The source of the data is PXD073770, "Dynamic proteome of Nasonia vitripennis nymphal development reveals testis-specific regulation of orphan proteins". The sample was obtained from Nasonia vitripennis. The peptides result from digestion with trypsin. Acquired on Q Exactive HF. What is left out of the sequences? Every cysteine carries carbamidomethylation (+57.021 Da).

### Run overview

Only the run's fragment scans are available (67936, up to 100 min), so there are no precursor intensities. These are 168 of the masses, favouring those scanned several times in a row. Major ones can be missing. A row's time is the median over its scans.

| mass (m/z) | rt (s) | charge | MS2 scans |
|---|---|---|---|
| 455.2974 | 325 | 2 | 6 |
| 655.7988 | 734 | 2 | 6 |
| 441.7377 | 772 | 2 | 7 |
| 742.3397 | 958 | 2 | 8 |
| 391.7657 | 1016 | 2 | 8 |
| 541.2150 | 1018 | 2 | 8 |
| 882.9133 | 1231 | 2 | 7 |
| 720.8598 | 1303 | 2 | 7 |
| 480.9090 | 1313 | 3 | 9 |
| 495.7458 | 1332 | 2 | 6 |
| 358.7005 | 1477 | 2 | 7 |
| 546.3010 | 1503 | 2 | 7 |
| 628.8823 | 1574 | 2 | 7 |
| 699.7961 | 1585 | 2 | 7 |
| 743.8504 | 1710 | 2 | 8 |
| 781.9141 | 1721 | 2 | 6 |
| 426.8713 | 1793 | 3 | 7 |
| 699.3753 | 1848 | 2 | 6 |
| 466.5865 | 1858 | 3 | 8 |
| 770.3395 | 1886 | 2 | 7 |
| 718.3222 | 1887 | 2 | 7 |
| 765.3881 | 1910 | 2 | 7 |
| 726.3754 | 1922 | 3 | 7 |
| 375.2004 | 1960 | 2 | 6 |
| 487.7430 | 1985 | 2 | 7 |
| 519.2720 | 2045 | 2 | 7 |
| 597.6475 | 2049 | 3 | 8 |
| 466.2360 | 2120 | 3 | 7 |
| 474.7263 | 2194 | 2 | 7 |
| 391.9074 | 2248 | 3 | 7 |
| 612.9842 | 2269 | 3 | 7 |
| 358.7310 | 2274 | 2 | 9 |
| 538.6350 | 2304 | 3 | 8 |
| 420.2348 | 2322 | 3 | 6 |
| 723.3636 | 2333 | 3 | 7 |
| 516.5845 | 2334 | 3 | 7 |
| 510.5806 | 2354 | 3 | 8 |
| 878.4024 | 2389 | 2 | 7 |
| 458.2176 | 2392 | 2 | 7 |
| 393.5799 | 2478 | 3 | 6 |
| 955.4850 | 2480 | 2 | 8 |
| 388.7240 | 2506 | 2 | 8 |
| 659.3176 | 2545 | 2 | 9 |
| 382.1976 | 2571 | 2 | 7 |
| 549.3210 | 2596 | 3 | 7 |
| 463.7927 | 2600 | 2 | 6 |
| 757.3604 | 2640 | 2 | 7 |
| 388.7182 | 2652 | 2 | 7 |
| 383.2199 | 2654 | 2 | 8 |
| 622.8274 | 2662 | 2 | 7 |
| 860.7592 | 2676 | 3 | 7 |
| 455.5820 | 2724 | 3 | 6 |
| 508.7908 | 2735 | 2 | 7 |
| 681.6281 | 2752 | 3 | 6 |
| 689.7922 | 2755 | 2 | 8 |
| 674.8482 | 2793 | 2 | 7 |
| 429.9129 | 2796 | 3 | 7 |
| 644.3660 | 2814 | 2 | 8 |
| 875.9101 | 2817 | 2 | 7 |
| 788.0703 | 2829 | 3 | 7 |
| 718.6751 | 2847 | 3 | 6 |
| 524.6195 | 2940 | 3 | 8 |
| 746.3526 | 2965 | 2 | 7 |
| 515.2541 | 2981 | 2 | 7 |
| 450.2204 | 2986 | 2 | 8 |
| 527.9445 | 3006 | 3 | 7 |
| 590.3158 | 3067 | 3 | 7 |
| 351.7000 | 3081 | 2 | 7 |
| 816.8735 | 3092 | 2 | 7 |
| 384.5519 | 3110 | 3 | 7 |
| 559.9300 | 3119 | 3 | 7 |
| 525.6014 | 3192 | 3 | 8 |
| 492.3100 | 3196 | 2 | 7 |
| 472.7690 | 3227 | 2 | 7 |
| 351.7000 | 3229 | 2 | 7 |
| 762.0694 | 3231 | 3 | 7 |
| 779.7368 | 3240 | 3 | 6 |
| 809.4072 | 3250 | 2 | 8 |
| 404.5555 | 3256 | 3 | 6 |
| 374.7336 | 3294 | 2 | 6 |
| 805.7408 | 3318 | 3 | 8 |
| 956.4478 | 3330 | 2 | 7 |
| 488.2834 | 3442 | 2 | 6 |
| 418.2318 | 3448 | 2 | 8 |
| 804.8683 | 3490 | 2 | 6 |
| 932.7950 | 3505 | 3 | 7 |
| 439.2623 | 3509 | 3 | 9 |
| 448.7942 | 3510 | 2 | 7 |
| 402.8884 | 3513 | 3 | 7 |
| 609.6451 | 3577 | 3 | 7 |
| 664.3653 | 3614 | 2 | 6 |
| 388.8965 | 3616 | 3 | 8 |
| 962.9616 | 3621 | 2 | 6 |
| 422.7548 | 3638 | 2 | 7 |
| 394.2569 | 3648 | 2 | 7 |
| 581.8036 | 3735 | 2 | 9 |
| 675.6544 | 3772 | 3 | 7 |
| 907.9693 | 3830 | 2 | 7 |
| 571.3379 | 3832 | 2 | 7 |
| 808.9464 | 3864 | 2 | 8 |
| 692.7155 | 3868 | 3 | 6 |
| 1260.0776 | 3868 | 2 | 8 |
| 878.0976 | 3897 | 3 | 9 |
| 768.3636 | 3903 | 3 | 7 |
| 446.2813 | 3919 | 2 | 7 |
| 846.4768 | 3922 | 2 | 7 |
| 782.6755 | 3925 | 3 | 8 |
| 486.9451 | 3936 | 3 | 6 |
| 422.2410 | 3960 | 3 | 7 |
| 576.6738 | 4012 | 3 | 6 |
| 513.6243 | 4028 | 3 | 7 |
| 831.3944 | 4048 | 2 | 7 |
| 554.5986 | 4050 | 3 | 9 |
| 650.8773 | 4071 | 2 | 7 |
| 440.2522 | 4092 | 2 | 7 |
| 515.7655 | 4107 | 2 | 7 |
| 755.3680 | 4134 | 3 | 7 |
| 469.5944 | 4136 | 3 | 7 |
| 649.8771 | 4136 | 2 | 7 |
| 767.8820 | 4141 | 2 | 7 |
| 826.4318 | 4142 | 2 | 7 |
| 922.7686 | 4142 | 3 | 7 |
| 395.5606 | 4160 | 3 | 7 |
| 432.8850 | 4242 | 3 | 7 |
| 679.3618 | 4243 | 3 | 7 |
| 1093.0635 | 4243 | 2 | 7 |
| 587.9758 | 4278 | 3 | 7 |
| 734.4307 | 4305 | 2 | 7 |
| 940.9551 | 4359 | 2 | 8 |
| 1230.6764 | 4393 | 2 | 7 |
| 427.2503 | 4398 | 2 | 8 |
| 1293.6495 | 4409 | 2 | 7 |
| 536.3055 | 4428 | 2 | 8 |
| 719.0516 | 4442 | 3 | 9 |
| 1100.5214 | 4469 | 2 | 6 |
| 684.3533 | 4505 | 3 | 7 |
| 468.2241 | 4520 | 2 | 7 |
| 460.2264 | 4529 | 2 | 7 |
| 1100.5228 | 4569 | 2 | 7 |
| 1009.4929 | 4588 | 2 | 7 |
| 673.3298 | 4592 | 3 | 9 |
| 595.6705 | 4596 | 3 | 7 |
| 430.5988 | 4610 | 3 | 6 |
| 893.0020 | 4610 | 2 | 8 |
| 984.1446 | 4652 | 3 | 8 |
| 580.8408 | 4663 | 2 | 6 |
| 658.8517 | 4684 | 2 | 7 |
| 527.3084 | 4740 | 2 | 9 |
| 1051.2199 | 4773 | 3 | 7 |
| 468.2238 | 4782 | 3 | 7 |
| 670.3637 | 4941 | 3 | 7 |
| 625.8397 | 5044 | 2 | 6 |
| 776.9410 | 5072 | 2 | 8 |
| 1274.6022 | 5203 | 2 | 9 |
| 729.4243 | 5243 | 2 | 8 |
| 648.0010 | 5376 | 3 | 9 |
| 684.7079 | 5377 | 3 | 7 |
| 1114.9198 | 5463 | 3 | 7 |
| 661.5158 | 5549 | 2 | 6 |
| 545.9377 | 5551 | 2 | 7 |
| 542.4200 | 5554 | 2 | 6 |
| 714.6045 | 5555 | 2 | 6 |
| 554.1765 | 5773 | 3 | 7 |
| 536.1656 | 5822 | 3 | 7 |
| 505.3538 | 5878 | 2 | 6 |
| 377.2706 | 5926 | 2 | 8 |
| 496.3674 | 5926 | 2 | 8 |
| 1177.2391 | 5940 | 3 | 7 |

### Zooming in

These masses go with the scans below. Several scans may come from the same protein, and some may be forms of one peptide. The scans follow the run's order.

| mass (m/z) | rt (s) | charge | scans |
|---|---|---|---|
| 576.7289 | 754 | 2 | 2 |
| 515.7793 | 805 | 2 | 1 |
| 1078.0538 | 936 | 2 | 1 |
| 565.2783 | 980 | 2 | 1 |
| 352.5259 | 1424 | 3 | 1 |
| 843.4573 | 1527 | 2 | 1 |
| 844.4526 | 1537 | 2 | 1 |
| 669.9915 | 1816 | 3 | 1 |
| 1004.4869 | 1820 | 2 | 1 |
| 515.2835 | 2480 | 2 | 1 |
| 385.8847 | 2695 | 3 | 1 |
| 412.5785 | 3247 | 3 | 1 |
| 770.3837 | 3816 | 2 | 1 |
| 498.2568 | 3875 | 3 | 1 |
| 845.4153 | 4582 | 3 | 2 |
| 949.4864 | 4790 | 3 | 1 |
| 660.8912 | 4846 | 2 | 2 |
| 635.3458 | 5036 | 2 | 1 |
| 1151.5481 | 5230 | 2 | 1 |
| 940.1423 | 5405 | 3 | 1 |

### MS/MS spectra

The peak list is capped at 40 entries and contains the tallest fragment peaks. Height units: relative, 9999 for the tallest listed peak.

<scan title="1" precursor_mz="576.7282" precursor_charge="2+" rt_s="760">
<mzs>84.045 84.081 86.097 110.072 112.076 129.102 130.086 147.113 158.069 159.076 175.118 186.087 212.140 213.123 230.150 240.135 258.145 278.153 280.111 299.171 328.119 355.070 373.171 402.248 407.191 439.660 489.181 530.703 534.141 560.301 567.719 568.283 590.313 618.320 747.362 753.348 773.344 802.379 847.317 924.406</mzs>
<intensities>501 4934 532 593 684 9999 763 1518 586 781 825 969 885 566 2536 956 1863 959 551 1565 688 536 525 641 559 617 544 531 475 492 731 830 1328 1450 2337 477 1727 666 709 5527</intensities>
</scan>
Suggested sequence: unknown

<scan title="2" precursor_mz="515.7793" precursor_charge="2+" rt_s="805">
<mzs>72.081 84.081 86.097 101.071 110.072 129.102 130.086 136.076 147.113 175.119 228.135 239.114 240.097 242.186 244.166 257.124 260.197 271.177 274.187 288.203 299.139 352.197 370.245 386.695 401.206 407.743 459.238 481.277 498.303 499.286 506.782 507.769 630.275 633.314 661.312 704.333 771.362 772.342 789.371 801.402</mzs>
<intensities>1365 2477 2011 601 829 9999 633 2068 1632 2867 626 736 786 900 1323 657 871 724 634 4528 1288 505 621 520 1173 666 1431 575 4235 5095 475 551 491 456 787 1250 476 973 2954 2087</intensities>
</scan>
Suggested sequence: IKQEEDIR
Reliability: 99%
Next best: n/a
Protein: Uncharacterized protein (A0A7M7H8L2)
Ion assignments: 175.119 (y1 +R); 288.203 (y2 +I); 661.312 (y5 +EED); 789.371 (y6 +Q); 459.238 (y7^2 +K); 242.186 (b2 +IK); 370.245 (b3 +Q); 499.286 (b4 +E); 271.177 (y2-17); 771.362 (y6-18); 772.342 (y6-17); 481.277 (b4-18); 84.081 (imm. K-17); 86.097 (imm. L/I); 101.071 (imm. Q)

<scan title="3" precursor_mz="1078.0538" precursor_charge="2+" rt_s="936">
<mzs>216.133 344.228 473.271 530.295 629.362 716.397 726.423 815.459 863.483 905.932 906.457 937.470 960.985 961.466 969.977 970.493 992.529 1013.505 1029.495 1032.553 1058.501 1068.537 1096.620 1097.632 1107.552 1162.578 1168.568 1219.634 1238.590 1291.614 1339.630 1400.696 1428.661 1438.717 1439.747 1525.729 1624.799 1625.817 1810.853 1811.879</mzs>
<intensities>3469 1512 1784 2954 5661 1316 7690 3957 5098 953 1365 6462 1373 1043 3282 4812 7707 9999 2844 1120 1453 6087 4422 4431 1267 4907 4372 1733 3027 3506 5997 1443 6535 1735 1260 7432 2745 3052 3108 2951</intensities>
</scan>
Suggested sequence: LGFKENM[Oxidation]VIDPHLDQLNR
Reliability: 60%
Next best: n/a
Protein: Aminopeptidase N (A0A7M7QIJ2), if the peptide is right
Ion assignments: 530.295 (y4); 992.529 (y8); 1107.552 (y9 +D); 1625.817 (b14)

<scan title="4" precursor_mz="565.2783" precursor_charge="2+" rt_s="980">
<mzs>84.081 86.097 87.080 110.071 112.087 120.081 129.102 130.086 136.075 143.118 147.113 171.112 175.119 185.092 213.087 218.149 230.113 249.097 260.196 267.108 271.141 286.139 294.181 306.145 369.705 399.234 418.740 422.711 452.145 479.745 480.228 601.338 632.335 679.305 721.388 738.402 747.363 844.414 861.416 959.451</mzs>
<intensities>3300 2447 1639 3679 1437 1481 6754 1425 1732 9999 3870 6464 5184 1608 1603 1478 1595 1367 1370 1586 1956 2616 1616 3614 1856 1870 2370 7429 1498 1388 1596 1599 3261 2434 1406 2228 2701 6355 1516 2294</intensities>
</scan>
Suggested sequence: AVDPDGSGNVAK
Reliability: 99%
Next best: n/a
Protein: Virilizer N-terminal domain-containing protein (A0A7M7LS22)
Ion assignments: 147.113 (y1 +K); 218.149 (y2 +A); 632.335 (y7); 747.363 (y8 +D); 844.414 (y9 +P); 422.711 (y9^2); 480.228 (y10^2 +D); 171.112 (b2 +AV); 286.139 (b3 +D); 129.102 (y1-18); 130.086 (y1-17); 143.118 (a2); 185.092 (DP-28 internal); 213.087 (DP internal); 271.141 (GNV internal); 84.081 (imm. K-17)

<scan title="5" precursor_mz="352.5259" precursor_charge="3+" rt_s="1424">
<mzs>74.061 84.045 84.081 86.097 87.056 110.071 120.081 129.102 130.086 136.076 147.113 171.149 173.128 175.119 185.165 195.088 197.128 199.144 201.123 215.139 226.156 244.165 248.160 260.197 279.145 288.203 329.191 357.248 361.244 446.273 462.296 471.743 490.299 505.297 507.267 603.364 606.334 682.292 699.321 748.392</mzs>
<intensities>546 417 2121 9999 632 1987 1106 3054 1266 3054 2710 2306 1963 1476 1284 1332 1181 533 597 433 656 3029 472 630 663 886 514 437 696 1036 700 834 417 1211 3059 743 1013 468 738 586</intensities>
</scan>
Suggested sequence: LGHNYNLPK
Reliability: 99%
Next best: n/a
Protein: Aminopeptidase N (A0A7M7QIJ2)
Ion assignments: 147.113 (y1 +K); 74.061 (y1^2); 244.165 (y2 +P); 357.248 (y3 +L); 748.392 (y6 +NYN); 471.743 (y8^2 +GH); 699.321 (b6); 129.102 (y1-18); 130.086 (y1-17); 226.156 (y2-18); 682.292 (b6-17); 195.088 (GH internal); 84.081 (imm. K-17); 86.097 (imm. L/I); 87.056 (imm. N); 110.071 (imm. H); 136.076 (imm. Y)

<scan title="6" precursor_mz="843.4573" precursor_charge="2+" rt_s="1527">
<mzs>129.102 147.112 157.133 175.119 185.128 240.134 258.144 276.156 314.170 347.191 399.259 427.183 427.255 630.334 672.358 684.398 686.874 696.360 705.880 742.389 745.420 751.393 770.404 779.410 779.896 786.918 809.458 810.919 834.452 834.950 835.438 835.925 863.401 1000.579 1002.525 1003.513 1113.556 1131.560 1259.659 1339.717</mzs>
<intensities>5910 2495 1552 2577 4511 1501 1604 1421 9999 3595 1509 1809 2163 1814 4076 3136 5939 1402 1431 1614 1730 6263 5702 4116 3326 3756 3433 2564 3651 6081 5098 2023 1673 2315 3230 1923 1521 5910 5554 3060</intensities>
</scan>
Suggested sequence: IAEIKEQERLEAEK
Reliability: 99%
Next best: n/a
Protein: Uncharacterized protein (A0A7M7H8L2)
Ion assignments: 147.112 (y1 +K); 276.156 (y2 +E); 347.191 (y3 +A); 745.420 (y6 +RLE); 1002.525 (y8 +QE); 1131.560 (y9 +E); 1259.659 (y10 +K); 630.334 (y10^2); 686.874 (y11^2 +I); 751.393 (y12^2 +E); 786.918 (y13^2 +A); 185.128 (b2 +IA); 314.170 (b3 +E); 427.255 (b4 +I); 684.398 (b6 +KE); 1339.717 (b11); 705.880 (b12^2 +A); 770.404 (b13^2 +E); 129.102 (y1-18); 258.144 (y2-18); 1113.556 (y9-18); 742.389 (y12-18^2); 157.133 (a2); 399.259 (a4); 834.452 (prec-18^2); 834.950 (prec-17^2)

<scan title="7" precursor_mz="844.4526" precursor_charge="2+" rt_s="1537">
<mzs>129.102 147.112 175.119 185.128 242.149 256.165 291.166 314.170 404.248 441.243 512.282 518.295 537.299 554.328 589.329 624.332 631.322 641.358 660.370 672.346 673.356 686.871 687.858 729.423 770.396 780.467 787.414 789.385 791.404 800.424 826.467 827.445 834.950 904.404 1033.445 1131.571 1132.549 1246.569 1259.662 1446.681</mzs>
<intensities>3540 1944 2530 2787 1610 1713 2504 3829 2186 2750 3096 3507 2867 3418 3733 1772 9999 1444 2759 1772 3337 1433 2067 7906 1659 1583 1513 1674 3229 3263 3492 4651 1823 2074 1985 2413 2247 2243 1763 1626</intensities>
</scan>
Suggested sequence: IAEIKEQERLEAEK as its M+2 isotope
Reliability: 75%
Next best: n/a
Protein: Uncharacterized protein (A0A7M7H8L2), if the peptide is right
Ion assignments: 147.112 (y1 +K); 589.329 (y5); 1131.571 (y9); 1259.662 (y10 +K); 686.871 (y11^2 +I); 185.128 (b2 +IA); 314.170 (b3 +E); 770.396 (b13^2); 129.102 (y1-18); 834.950 (prec-17^2)

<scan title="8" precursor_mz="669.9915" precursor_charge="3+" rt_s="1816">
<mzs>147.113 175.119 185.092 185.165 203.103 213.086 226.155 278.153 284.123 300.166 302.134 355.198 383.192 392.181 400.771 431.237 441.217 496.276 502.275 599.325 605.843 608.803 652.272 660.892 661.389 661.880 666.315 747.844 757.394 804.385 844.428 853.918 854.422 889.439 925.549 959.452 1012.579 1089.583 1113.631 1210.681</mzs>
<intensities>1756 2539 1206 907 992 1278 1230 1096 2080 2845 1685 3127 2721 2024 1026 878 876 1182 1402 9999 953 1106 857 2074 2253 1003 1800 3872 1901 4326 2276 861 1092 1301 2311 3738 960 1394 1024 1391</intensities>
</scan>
Suggested sequence: ETAVLYDEKDSSAPAQQR
Reliability: 99%
Next best: n/a
Protein: Aminopeptidase N (A0A7M7QIJ2)
Ion assignments: 175.119 (y1 +R); 431.237 (y3 +QQ); 502.275 (y4 +A); 599.325 (y5 +P); 300.166 (y5^2); 757.394 (y7 +SA); 844.428 (y8 +S); 959.452 (y9 +D); 608.803 (y11^2 +EK); 666.315 (y12^2 +D); 747.844 (y13^2 +Y); 804.385 (y14^2 +L); 853.918 (y15^2 +V); 889.439 (y16^2 +A); 302.134 (b3 +ETA); 213.086 (b2-18); 284.123 (b3-18); 383.192 (b4-18); 496.276 (b5-18); 203.103 (a2); 392.181 (LYD internal); 854.422 (y15^2+i)

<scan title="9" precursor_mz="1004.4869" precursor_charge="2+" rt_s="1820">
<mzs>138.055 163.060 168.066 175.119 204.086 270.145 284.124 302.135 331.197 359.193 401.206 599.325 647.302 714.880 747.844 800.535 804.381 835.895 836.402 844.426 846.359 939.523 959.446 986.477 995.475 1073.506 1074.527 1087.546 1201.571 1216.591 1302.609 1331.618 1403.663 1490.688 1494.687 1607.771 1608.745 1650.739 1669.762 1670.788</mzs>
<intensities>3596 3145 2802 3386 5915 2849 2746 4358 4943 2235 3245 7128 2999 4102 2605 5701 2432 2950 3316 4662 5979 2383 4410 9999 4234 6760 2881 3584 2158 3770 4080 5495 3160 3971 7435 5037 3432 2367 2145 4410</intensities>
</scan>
The same neutral mass as scan 8, in a different charge state and at about the same time. Shared peaks include scan 8's b3, y1, y5, y8, y9, y13^2 and y14^2.
Suggested sequence: ETAVLYDEKDSSAPAQQR
Reliability: 99%
Next best: n/a
Protein: Aminopeptidase N (A0A7M7QIJ2)
Ion assignments: 175.119 (y1 +R); 599.325 (y5); 844.426 (y8 +SSA); 959.446 (y9 +D); 1087.546 (y10 +K); 1216.591 (y11 +E); 1331.618 (y12 +D); 1494.687 (y13 +Y); 747.844 (y13^2); 1607.771 (y14 +L); 804.381 (y14^2); 302.135 (b3 +ETA); 401.206 (b4 +V); 284.124 (b3-18); 995.475 (prec-18^2)

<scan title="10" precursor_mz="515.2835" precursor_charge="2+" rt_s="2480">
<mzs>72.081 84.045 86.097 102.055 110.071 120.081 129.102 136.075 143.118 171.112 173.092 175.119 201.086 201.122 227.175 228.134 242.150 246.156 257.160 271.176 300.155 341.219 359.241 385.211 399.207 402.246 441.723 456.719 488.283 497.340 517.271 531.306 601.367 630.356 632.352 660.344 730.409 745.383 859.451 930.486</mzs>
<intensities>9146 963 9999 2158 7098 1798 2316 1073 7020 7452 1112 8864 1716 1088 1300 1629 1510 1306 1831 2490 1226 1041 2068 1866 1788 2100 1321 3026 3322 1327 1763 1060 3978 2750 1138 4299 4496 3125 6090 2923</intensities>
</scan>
Suggested sequence: VAEELEIAR
Reliability: 99%
Next best: n/a
Protein: Uncharacterized protein (A0A7M7H8L2)
Ion assignments: 175.119 (y1 +R); 246.156 (y2 +A); 359.241 (y3 +I); 488.283 (y4 +E); 601.367 (y5 +L); 730.409 (y6 +E); 859.451 (y7 +E); 930.486 (y8 +A); 171.112 (b2 +VA); 300.155 (b3 +E); 143.118 (a2); 173.092 (AE-28 internal); 201.086 (AE internal); 72.081 (imm. V); 84.045 (imm. E-18); 86.097 (imm. L/I); 102.055 (imm. E)

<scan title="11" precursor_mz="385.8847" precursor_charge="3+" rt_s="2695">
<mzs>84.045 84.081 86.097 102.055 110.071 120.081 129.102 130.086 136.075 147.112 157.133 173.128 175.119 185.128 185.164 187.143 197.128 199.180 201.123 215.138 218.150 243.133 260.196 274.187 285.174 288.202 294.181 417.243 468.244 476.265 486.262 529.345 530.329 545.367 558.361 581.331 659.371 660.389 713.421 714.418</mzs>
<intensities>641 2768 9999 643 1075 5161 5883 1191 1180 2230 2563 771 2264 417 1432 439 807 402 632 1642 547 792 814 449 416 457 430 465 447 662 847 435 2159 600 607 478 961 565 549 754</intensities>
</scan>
Suggested sequence: AIFDKISYAK
Reliability: 99%
Next best: n/a
Protein: Aminopeptidase N (A0A7M7QIJ2)
Ion assignments: 147.112 (y1 +K); 218.150 (y2 +A); 468.244 (y4 +SY); 581.331 (y5 +I); 486.262 (y8^2 +FDK); 185.128 (b2 +AI); 129.102 (y1-18); 130.086 (y1-17); 201.123 (y2-17); 157.133 (a2); 84.081 (imm. K-17); 86.097 (imm. L/I); 120.081 (imm. F); 136.075 (imm. Y)

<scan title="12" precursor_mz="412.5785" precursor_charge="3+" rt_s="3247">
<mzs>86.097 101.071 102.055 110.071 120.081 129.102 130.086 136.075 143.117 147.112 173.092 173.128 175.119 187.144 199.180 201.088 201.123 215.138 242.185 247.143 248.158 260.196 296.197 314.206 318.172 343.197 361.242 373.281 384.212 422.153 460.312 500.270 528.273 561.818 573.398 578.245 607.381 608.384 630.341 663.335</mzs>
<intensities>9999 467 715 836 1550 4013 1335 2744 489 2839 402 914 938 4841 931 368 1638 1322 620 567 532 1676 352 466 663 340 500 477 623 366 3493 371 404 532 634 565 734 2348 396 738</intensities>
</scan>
Suggested sequence: LKEEYLSLIK
Reliability: 99%
Next best: n/a
Protein: Ubiquitin-fold modifier-conjugating enzyme 1 (A0A7M6UUY4)
Ion assignments: 147.112 (y1 +K); 260.196 (y2 +I); 373.281 (y3 +L); 187.144 (y3^2); 460.312 (y4 +S); 573.398 (y5 +L); 561.818 (y9^2); 242.185 (b2 +LK); 500.270 (b4 +EE); 663.335 (b5 +Y); 129.102 (y1-18); 130.086 (y1-17); 173.128 (LS-28 internal); 201.123 (LS internal); 296.197 (LSL-18 internal); 314.206 (LSL internal); 422.153 (EEY internal); 86.097 (imm. L/I); 102.055 (imm. E); 136.075 (imm. Y)

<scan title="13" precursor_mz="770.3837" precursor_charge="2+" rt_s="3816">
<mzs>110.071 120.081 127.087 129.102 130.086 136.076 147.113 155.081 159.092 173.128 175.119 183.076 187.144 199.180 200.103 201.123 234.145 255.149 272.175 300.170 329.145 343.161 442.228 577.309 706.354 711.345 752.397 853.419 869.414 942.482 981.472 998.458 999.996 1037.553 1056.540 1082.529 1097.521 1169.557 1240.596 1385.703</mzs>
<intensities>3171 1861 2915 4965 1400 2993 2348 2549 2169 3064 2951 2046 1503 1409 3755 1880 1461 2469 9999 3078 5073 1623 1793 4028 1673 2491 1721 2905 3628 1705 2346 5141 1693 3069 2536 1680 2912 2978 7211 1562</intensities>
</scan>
Suggested sequence: WIASTQFEPAYAR
Reliability: 99%
Next best: n/a
Protein: Aminopeptidase N (A0A7M7QIJ2)
Ion assignments: 175.119 (y1 +R); 577.309 (y5); 706.354 (y6 +E); 853.419 (y7 +F); 981.472 (y8 +Q); 1082.529 (y9 +T); 1169.557 (y10 +S); 1240.596 (y11 +A); 300.170 (b2 +WI); 272.175 (a2); 120.081 (imm. F); 136.076 (imm. Y); 159.092 (imm. W)
Probably mixed in: VNDLVEGTPYEFR (2+), giving 329.145 (b3); 442.228 (b4); 711.345 (y5); 869.414 (y7); 998.458 (y8); 1097.521 (y9)

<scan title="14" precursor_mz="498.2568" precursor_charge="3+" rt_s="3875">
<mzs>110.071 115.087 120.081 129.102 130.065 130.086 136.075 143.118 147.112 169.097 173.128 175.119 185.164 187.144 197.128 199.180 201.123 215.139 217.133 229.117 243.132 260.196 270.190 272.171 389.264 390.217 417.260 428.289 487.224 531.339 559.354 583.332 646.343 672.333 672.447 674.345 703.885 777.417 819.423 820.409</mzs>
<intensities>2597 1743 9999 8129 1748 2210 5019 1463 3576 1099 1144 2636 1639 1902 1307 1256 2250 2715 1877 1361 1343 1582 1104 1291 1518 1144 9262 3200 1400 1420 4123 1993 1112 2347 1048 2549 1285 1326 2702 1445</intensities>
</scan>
Suggested sequence: RLFPCFDEPALK
Reliability: 99%
Next best: n/a
Protein: Aminopeptidase N (A0A7M7QIJ2)
Ion assignments: 147.112 (y1 +K); 260.196 (y2 +L); 428.289 (y4 +PA); 819.423 (y7 +FDE); 270.190 (b2 +RL); 417.260 (b3 +F); 674.345 (b5 +PC); 129.102 (y1-18); 130.086 (y1-17); 389.264 (a3); 646.343 (a5); 120.081 (imm. F)

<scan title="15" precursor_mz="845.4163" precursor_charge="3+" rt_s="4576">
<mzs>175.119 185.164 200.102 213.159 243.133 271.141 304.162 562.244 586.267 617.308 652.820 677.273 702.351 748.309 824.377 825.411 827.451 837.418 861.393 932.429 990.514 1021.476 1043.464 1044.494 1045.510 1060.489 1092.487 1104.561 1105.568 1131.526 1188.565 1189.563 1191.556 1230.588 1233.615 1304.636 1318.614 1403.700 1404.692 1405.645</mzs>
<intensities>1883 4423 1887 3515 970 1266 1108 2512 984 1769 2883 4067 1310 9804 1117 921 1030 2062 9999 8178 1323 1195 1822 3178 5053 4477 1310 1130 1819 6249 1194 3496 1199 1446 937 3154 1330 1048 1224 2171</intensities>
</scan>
Suggested sequence: LVEDEKLYNEAVAQAIADEEER
Reliability: 99%
Next best: n/a
Protein: Uncharacterized protein (A0A7M7H8L2)
Ion assignments: 175.119 (y1 +R); 304.162 (y2 +E); 562.244 (y4 +EE); 677.273 (y5 +D); 748.309 (y6 +A); 861.393 (y7 +I); 932.429 (y8 +A); 1060.489 (y9 +Q); 1131.526 (y10 +A); 1230.588 (y11 +V); 213.159 (b2 +LV); 586.267 (b5 +EDE); 827.451 (b7 +KL); 990.514 (b8 +Y); 1104.561 (b9 +N); 617.308 (b10^2 +E); 1304.636 (b11 +A); 652.820 (b11^2); 1403.700 (b12 +V); 702.351 (b12^2); 837.418 (b15^2 +AQA); 1043.464 (y9-17); 185.164 (a2); 200.102 (AQ internal); 271.141 (AQA internal); 1404.692 (b12+i)

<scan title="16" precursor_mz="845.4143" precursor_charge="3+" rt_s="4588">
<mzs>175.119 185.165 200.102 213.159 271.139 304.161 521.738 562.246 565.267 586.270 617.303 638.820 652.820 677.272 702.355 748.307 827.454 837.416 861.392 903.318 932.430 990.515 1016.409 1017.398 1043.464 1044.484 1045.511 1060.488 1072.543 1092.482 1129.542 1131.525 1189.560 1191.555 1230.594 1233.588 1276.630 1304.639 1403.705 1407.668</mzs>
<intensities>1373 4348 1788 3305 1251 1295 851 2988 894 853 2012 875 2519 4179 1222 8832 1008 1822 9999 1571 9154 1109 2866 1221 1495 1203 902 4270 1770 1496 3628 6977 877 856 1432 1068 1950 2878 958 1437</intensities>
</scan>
Same precursor as scan 15 and at about the same time. The peaks in common include scan 15's y4, y5, y6, y7, y8, y9, y10 and y11.
Suggested sequence: LVEDEKLYNEAVAQAIADEEER
Reliability: 99%
Next best: n/a
Protein: Uncharacterized protein (A0A7M7H8L2)
Ion assignments: 175.119 (y1 +R); 304.161 (y2 +E); 562.246 (y4 +EE); 677.272 (y5 +D); 748.307 (y6 +A); 861.392 (y7 +I); 932.430 (y8 +A); 1060.488 (y9 +Q); 1131.525 (y10 +A); 1230.594 (y11 +V); 213.159 (b2 +LV); 586.270 (b5 +EDE); 827.454 (b7 +KL); 990.515 (b8 +Y); 1233.588 (b10 +NE); 617.303 (b10^2); 1304.639 (b11 +A); 652.820 (b11^2); 1403.705 (b12 +V); 702.355 (b12^2); 837.416 (b15^2 +AQA); 1043.464 (y9-17); 521.738 (y9-18^2); 185.165 (a2); 1276.630 (a11); 200.102 (AQ internal); 271.139 (AQA internal)

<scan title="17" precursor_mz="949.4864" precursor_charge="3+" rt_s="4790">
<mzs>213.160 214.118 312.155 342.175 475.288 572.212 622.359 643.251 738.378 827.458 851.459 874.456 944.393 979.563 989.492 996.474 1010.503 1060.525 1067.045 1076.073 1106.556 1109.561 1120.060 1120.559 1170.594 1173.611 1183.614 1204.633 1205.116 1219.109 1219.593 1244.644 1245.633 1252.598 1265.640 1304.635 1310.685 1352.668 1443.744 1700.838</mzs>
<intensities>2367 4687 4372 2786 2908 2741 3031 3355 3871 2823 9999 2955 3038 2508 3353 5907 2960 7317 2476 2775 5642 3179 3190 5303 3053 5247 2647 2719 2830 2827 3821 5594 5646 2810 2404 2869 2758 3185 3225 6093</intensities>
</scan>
Compared with scan 15, the neutral mass is about 312.21 Da heavier. The peaks in common include scan 15's b2, b7 and b11. Moved by the same mass: that scan's y4 to 874.456 (y7 here), y5 to 989.492 (y8 here), y6 to 1060.525 (y9 here), y7 to 1173.611 (y10 here), y8 to 1244.644 (y11 here).
Suggested sequence: LVEDEKLYNEAVAQAIADEEERLAK
Reliability: 90%
Next best: n/a
Protein: Uncharacterized protein (A0A7M7H8L2)
Ion assignments: 874.456 (y7); 989.492 (y8 +D); 1060.525 (y9 +A); 1173.611 (y10 +I); 1244.644 (y11 +A); 1443.744 (y13 +AQ); 1010.503 (y18^2); 1067.045 (y19^2 +L); 213.160 (b2 +LV); 827.458 (b7); 1304.635 (b11)

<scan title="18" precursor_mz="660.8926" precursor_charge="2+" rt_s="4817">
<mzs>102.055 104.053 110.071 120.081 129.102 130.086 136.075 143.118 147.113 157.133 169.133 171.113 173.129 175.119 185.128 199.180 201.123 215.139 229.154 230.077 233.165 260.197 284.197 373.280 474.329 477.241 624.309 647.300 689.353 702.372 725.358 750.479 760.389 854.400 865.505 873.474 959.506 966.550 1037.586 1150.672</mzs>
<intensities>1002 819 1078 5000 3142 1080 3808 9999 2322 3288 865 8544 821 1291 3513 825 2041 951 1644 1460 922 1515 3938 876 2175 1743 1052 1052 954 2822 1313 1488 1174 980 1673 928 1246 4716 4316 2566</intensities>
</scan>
Suggested sequence: AVLATDYITILK
Reliability: 99%
Next best: n/a
Protein: Aminopeptidase N (A0A7M7QIJ2)
Ion assignments: 147.113 (y1 +K); 260.197 (y2 +L); 373.280 (y3 +I); 474.329 (y4 +T); 750.479 (y6 +YI); 865.505 (y7 +D); 966.550 (y8 +T); 1037.586 (y9 +A); 1150.672 (y10 +L); 171.113 (b2 +AV); 284.197 (b3 +L); 129.102 (y1-18); 130.086 (y1-17); 143.118 (a2); 157.133 (LA-28 internal); 185.128 (LA internal); 215.139 (IT internal); 136.075 (imm. Y)

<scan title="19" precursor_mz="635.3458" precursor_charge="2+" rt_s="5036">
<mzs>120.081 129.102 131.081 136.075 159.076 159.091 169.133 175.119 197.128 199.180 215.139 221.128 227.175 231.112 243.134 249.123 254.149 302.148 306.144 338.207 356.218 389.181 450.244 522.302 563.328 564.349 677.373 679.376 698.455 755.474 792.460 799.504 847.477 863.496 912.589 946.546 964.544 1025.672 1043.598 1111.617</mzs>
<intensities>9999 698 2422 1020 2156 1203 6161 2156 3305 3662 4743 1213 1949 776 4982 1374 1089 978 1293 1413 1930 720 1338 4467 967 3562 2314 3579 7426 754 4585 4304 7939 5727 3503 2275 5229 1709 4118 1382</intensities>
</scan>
Suggested sequence: SAFTALDYLIR
Reliability: 99%
Next best: n/a
Protein: Aminopeptidase N (A0A7M7QIJ2)
Ion assignments: 175.119 (y1 +R); 564.349 (y4 +YLI); 679.376 (y5 +D); 792.460 (y6 +L); 863.496 (y7 +A); 964.544 (y8 +T); 1111.617 (y9 +F); 159.076 (b2 +SA); 306.144 (b3 +F); 389.181 (b4-18); 131.081 (a2); 120.081 (imm. F); 136.075 (imm. Y)
Probably mixed in: ELLLTPILISR (2+), giving 243.134 (b2); 356.218 (b3); 698.455 (y6); 799.504 (y7); 912.589 (y8); 1025.672 (y9)

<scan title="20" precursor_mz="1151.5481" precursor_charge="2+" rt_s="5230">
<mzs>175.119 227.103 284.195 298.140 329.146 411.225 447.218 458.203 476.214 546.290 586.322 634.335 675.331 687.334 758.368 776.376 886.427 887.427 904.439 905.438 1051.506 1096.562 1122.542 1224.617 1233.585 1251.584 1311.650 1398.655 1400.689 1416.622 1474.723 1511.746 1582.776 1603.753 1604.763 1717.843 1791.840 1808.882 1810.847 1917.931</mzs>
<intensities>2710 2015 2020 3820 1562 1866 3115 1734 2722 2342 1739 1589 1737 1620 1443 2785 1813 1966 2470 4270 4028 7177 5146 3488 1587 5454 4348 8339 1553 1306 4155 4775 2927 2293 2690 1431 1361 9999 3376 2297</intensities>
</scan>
Suggested sequence: FSTGTPEALFEAFQTEVNADK
Reliability: 99%
Next best: n/a
Protein: Aminopeptidase N (A0A7M7QIJ2)
Ion assignments: 447.218 (y4); 546.290 (y5 +V); 675.331 (y6 +E); 776.376 (y7 +T); 1122.542 (y10 +AFQ); 1511.746 (y13 +LFE); 1582.776 (y14 +A); 1808.882 (y16 +PE); 904.439 (b9); 1051.506 (b10 +F); 1251.584 (b12 +EA); 1398.655 (b13 +F); 758.368 (y7-18); 1791.840 (y16-17); 476.214 (b5-18); 886.427 (b9-18); 1233.585 (b12-18); 227.103 (PE internal); 298.140 (PEA internal); 411.225 (PEAL internal); 687.334 (PEALFE internal); 887.427 (b9-18+i)

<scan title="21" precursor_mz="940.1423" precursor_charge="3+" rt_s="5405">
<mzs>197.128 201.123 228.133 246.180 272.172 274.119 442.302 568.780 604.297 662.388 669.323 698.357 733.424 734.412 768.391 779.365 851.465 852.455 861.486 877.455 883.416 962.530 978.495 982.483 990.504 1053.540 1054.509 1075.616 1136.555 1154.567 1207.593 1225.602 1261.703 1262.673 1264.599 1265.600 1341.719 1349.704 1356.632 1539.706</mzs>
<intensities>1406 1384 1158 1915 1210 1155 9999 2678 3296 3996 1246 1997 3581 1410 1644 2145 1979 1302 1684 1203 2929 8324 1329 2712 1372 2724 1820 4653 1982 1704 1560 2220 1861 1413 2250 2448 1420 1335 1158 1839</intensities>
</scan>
Suggested sequence: APSGNLEVDVATAMNSWITQAGYPVVK
Reliability: 98%
Next best: n/a
Protein: Aminopeptidase N (A0A7M7QIJ2)
Ion assignments: 246.180 (y2 +VK); 442.302 (y4 +PV); 662.388 (y6 +GY); 733.424 (y7 +A); 861.486 (y8 +Q); 962.530 (y9 +T); 1075.616 (y10 +I); 1261.703 (y11 +W); 669.323 (b7); 768.391 (b8 +V); 883.416 (b9 +D); 982.483 (b10 +V); 1154.567 (b12 +AT); 1225.602 (b13 +A); 1356.632 (b14 +M); 1136.555 (b12-18); 1207.593 (b13-18); 1539.706 (b16-18); 228.133 (a3); 197.128 (PV internal); 274.119 (SW internal)

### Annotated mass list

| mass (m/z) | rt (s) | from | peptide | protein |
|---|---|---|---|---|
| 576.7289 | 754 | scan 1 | not assigned | - |
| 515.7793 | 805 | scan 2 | IKQEEDIR | Uncharacterized protein (A0A7M7H8L2) |
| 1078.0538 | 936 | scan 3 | LGFKENM[Oxidation]VIDPHLDQLNR (uncertain) | Aminopeptidase N (A0A7M7QIJ2), if the peptide is right |
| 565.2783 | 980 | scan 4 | AVDPDGSGNVAK | Virilizer N-terminal domain-containing protein (A0A7M7LS22) |
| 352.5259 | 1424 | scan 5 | LGHNYNLPK | Aminopeptidase N (A0A7M7QIJ2) |
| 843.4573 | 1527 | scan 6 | IAEIKEQERLEAEK | Uncharacterized protein (A0A7M7H8L2) |
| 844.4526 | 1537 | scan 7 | IAEIKEQERLEAEK as its M+2 isotope (uncertain) | Uncharacterized protein (A0A7M7H8L2), if the peptide is right |
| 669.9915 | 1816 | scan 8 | ETAVLYDEKDSSAPAQQR | Aminopeptidase N (A0A7M7QIJ2) |
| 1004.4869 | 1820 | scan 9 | ETAVLYDEKDSSAPAQQR | Aminopeptidase N (A0A7M7QIJ2) |
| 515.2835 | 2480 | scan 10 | VAEELEIAR | Uncharacterized protein (A0A7M7H8L2) |
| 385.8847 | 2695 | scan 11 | AIFDKISYAK | Aminopeptidase N (A0A7M7QIJ2) |
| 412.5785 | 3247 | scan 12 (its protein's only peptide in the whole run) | LKEEYLSLIK | Ubiquitin-fold modifier-conjugating enzyme 1 (A0A7M6UUY4) (rests on one peptide) |
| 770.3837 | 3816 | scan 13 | WIASTQFEPAYAR | Aminopeptidase N (A0A7M7QIJ2) |
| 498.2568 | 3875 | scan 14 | RLFPCFDEPALK | Aminopeptidase N (A0A7M7QIJ2) |
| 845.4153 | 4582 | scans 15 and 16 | LVEDEKLYNEAVAQAIADEEER | Uncharacterized protein (A0A7M7H8L2) |
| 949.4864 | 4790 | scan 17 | LVEDEKLYNEAVAQAIADEEERLAK | Uncharacterized protein (A0A7M7H8L2) |
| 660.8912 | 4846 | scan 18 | AVLATDYITILK | Aminopeptidase N (A0A7M7QIJ2) |
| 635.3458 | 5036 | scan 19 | SAFTALDYLIR | Aminopeptidase N (A0A7M7QIJ2) |
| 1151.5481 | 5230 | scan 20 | FSTGTPEALFEAFQTEVNADK | Aminopeptidase N (A0A7M7QIJ2) |
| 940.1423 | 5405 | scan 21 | APSGNLEVDVATAMNSWITQAGYPVVK | Aminopeptidase N (A0A7M7QIJ2) |

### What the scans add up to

- Scans 2, 6, 10, 15, 16 and 17: 5 peptides of Uncharacterized protein (A0A7M7H8L2). These scans cover residues 385-393, 397-418 and 435-459 of its 724 residues. Scan 7 may belong here too.
- Scans 5, 8, 9, 11, 13, 14, 18, 19, 20 and 21: 9 peptides of Aminopeptidase N (A0A7M7QIJ2). These scans cover residues 304-321, 637-647, 1052-1063, 1156-1164, 1292-1301, 1331-1351, 1911-1923, 2229-2255 and 2515-2526 of its 2692 residues. Scan 3 may belong here too.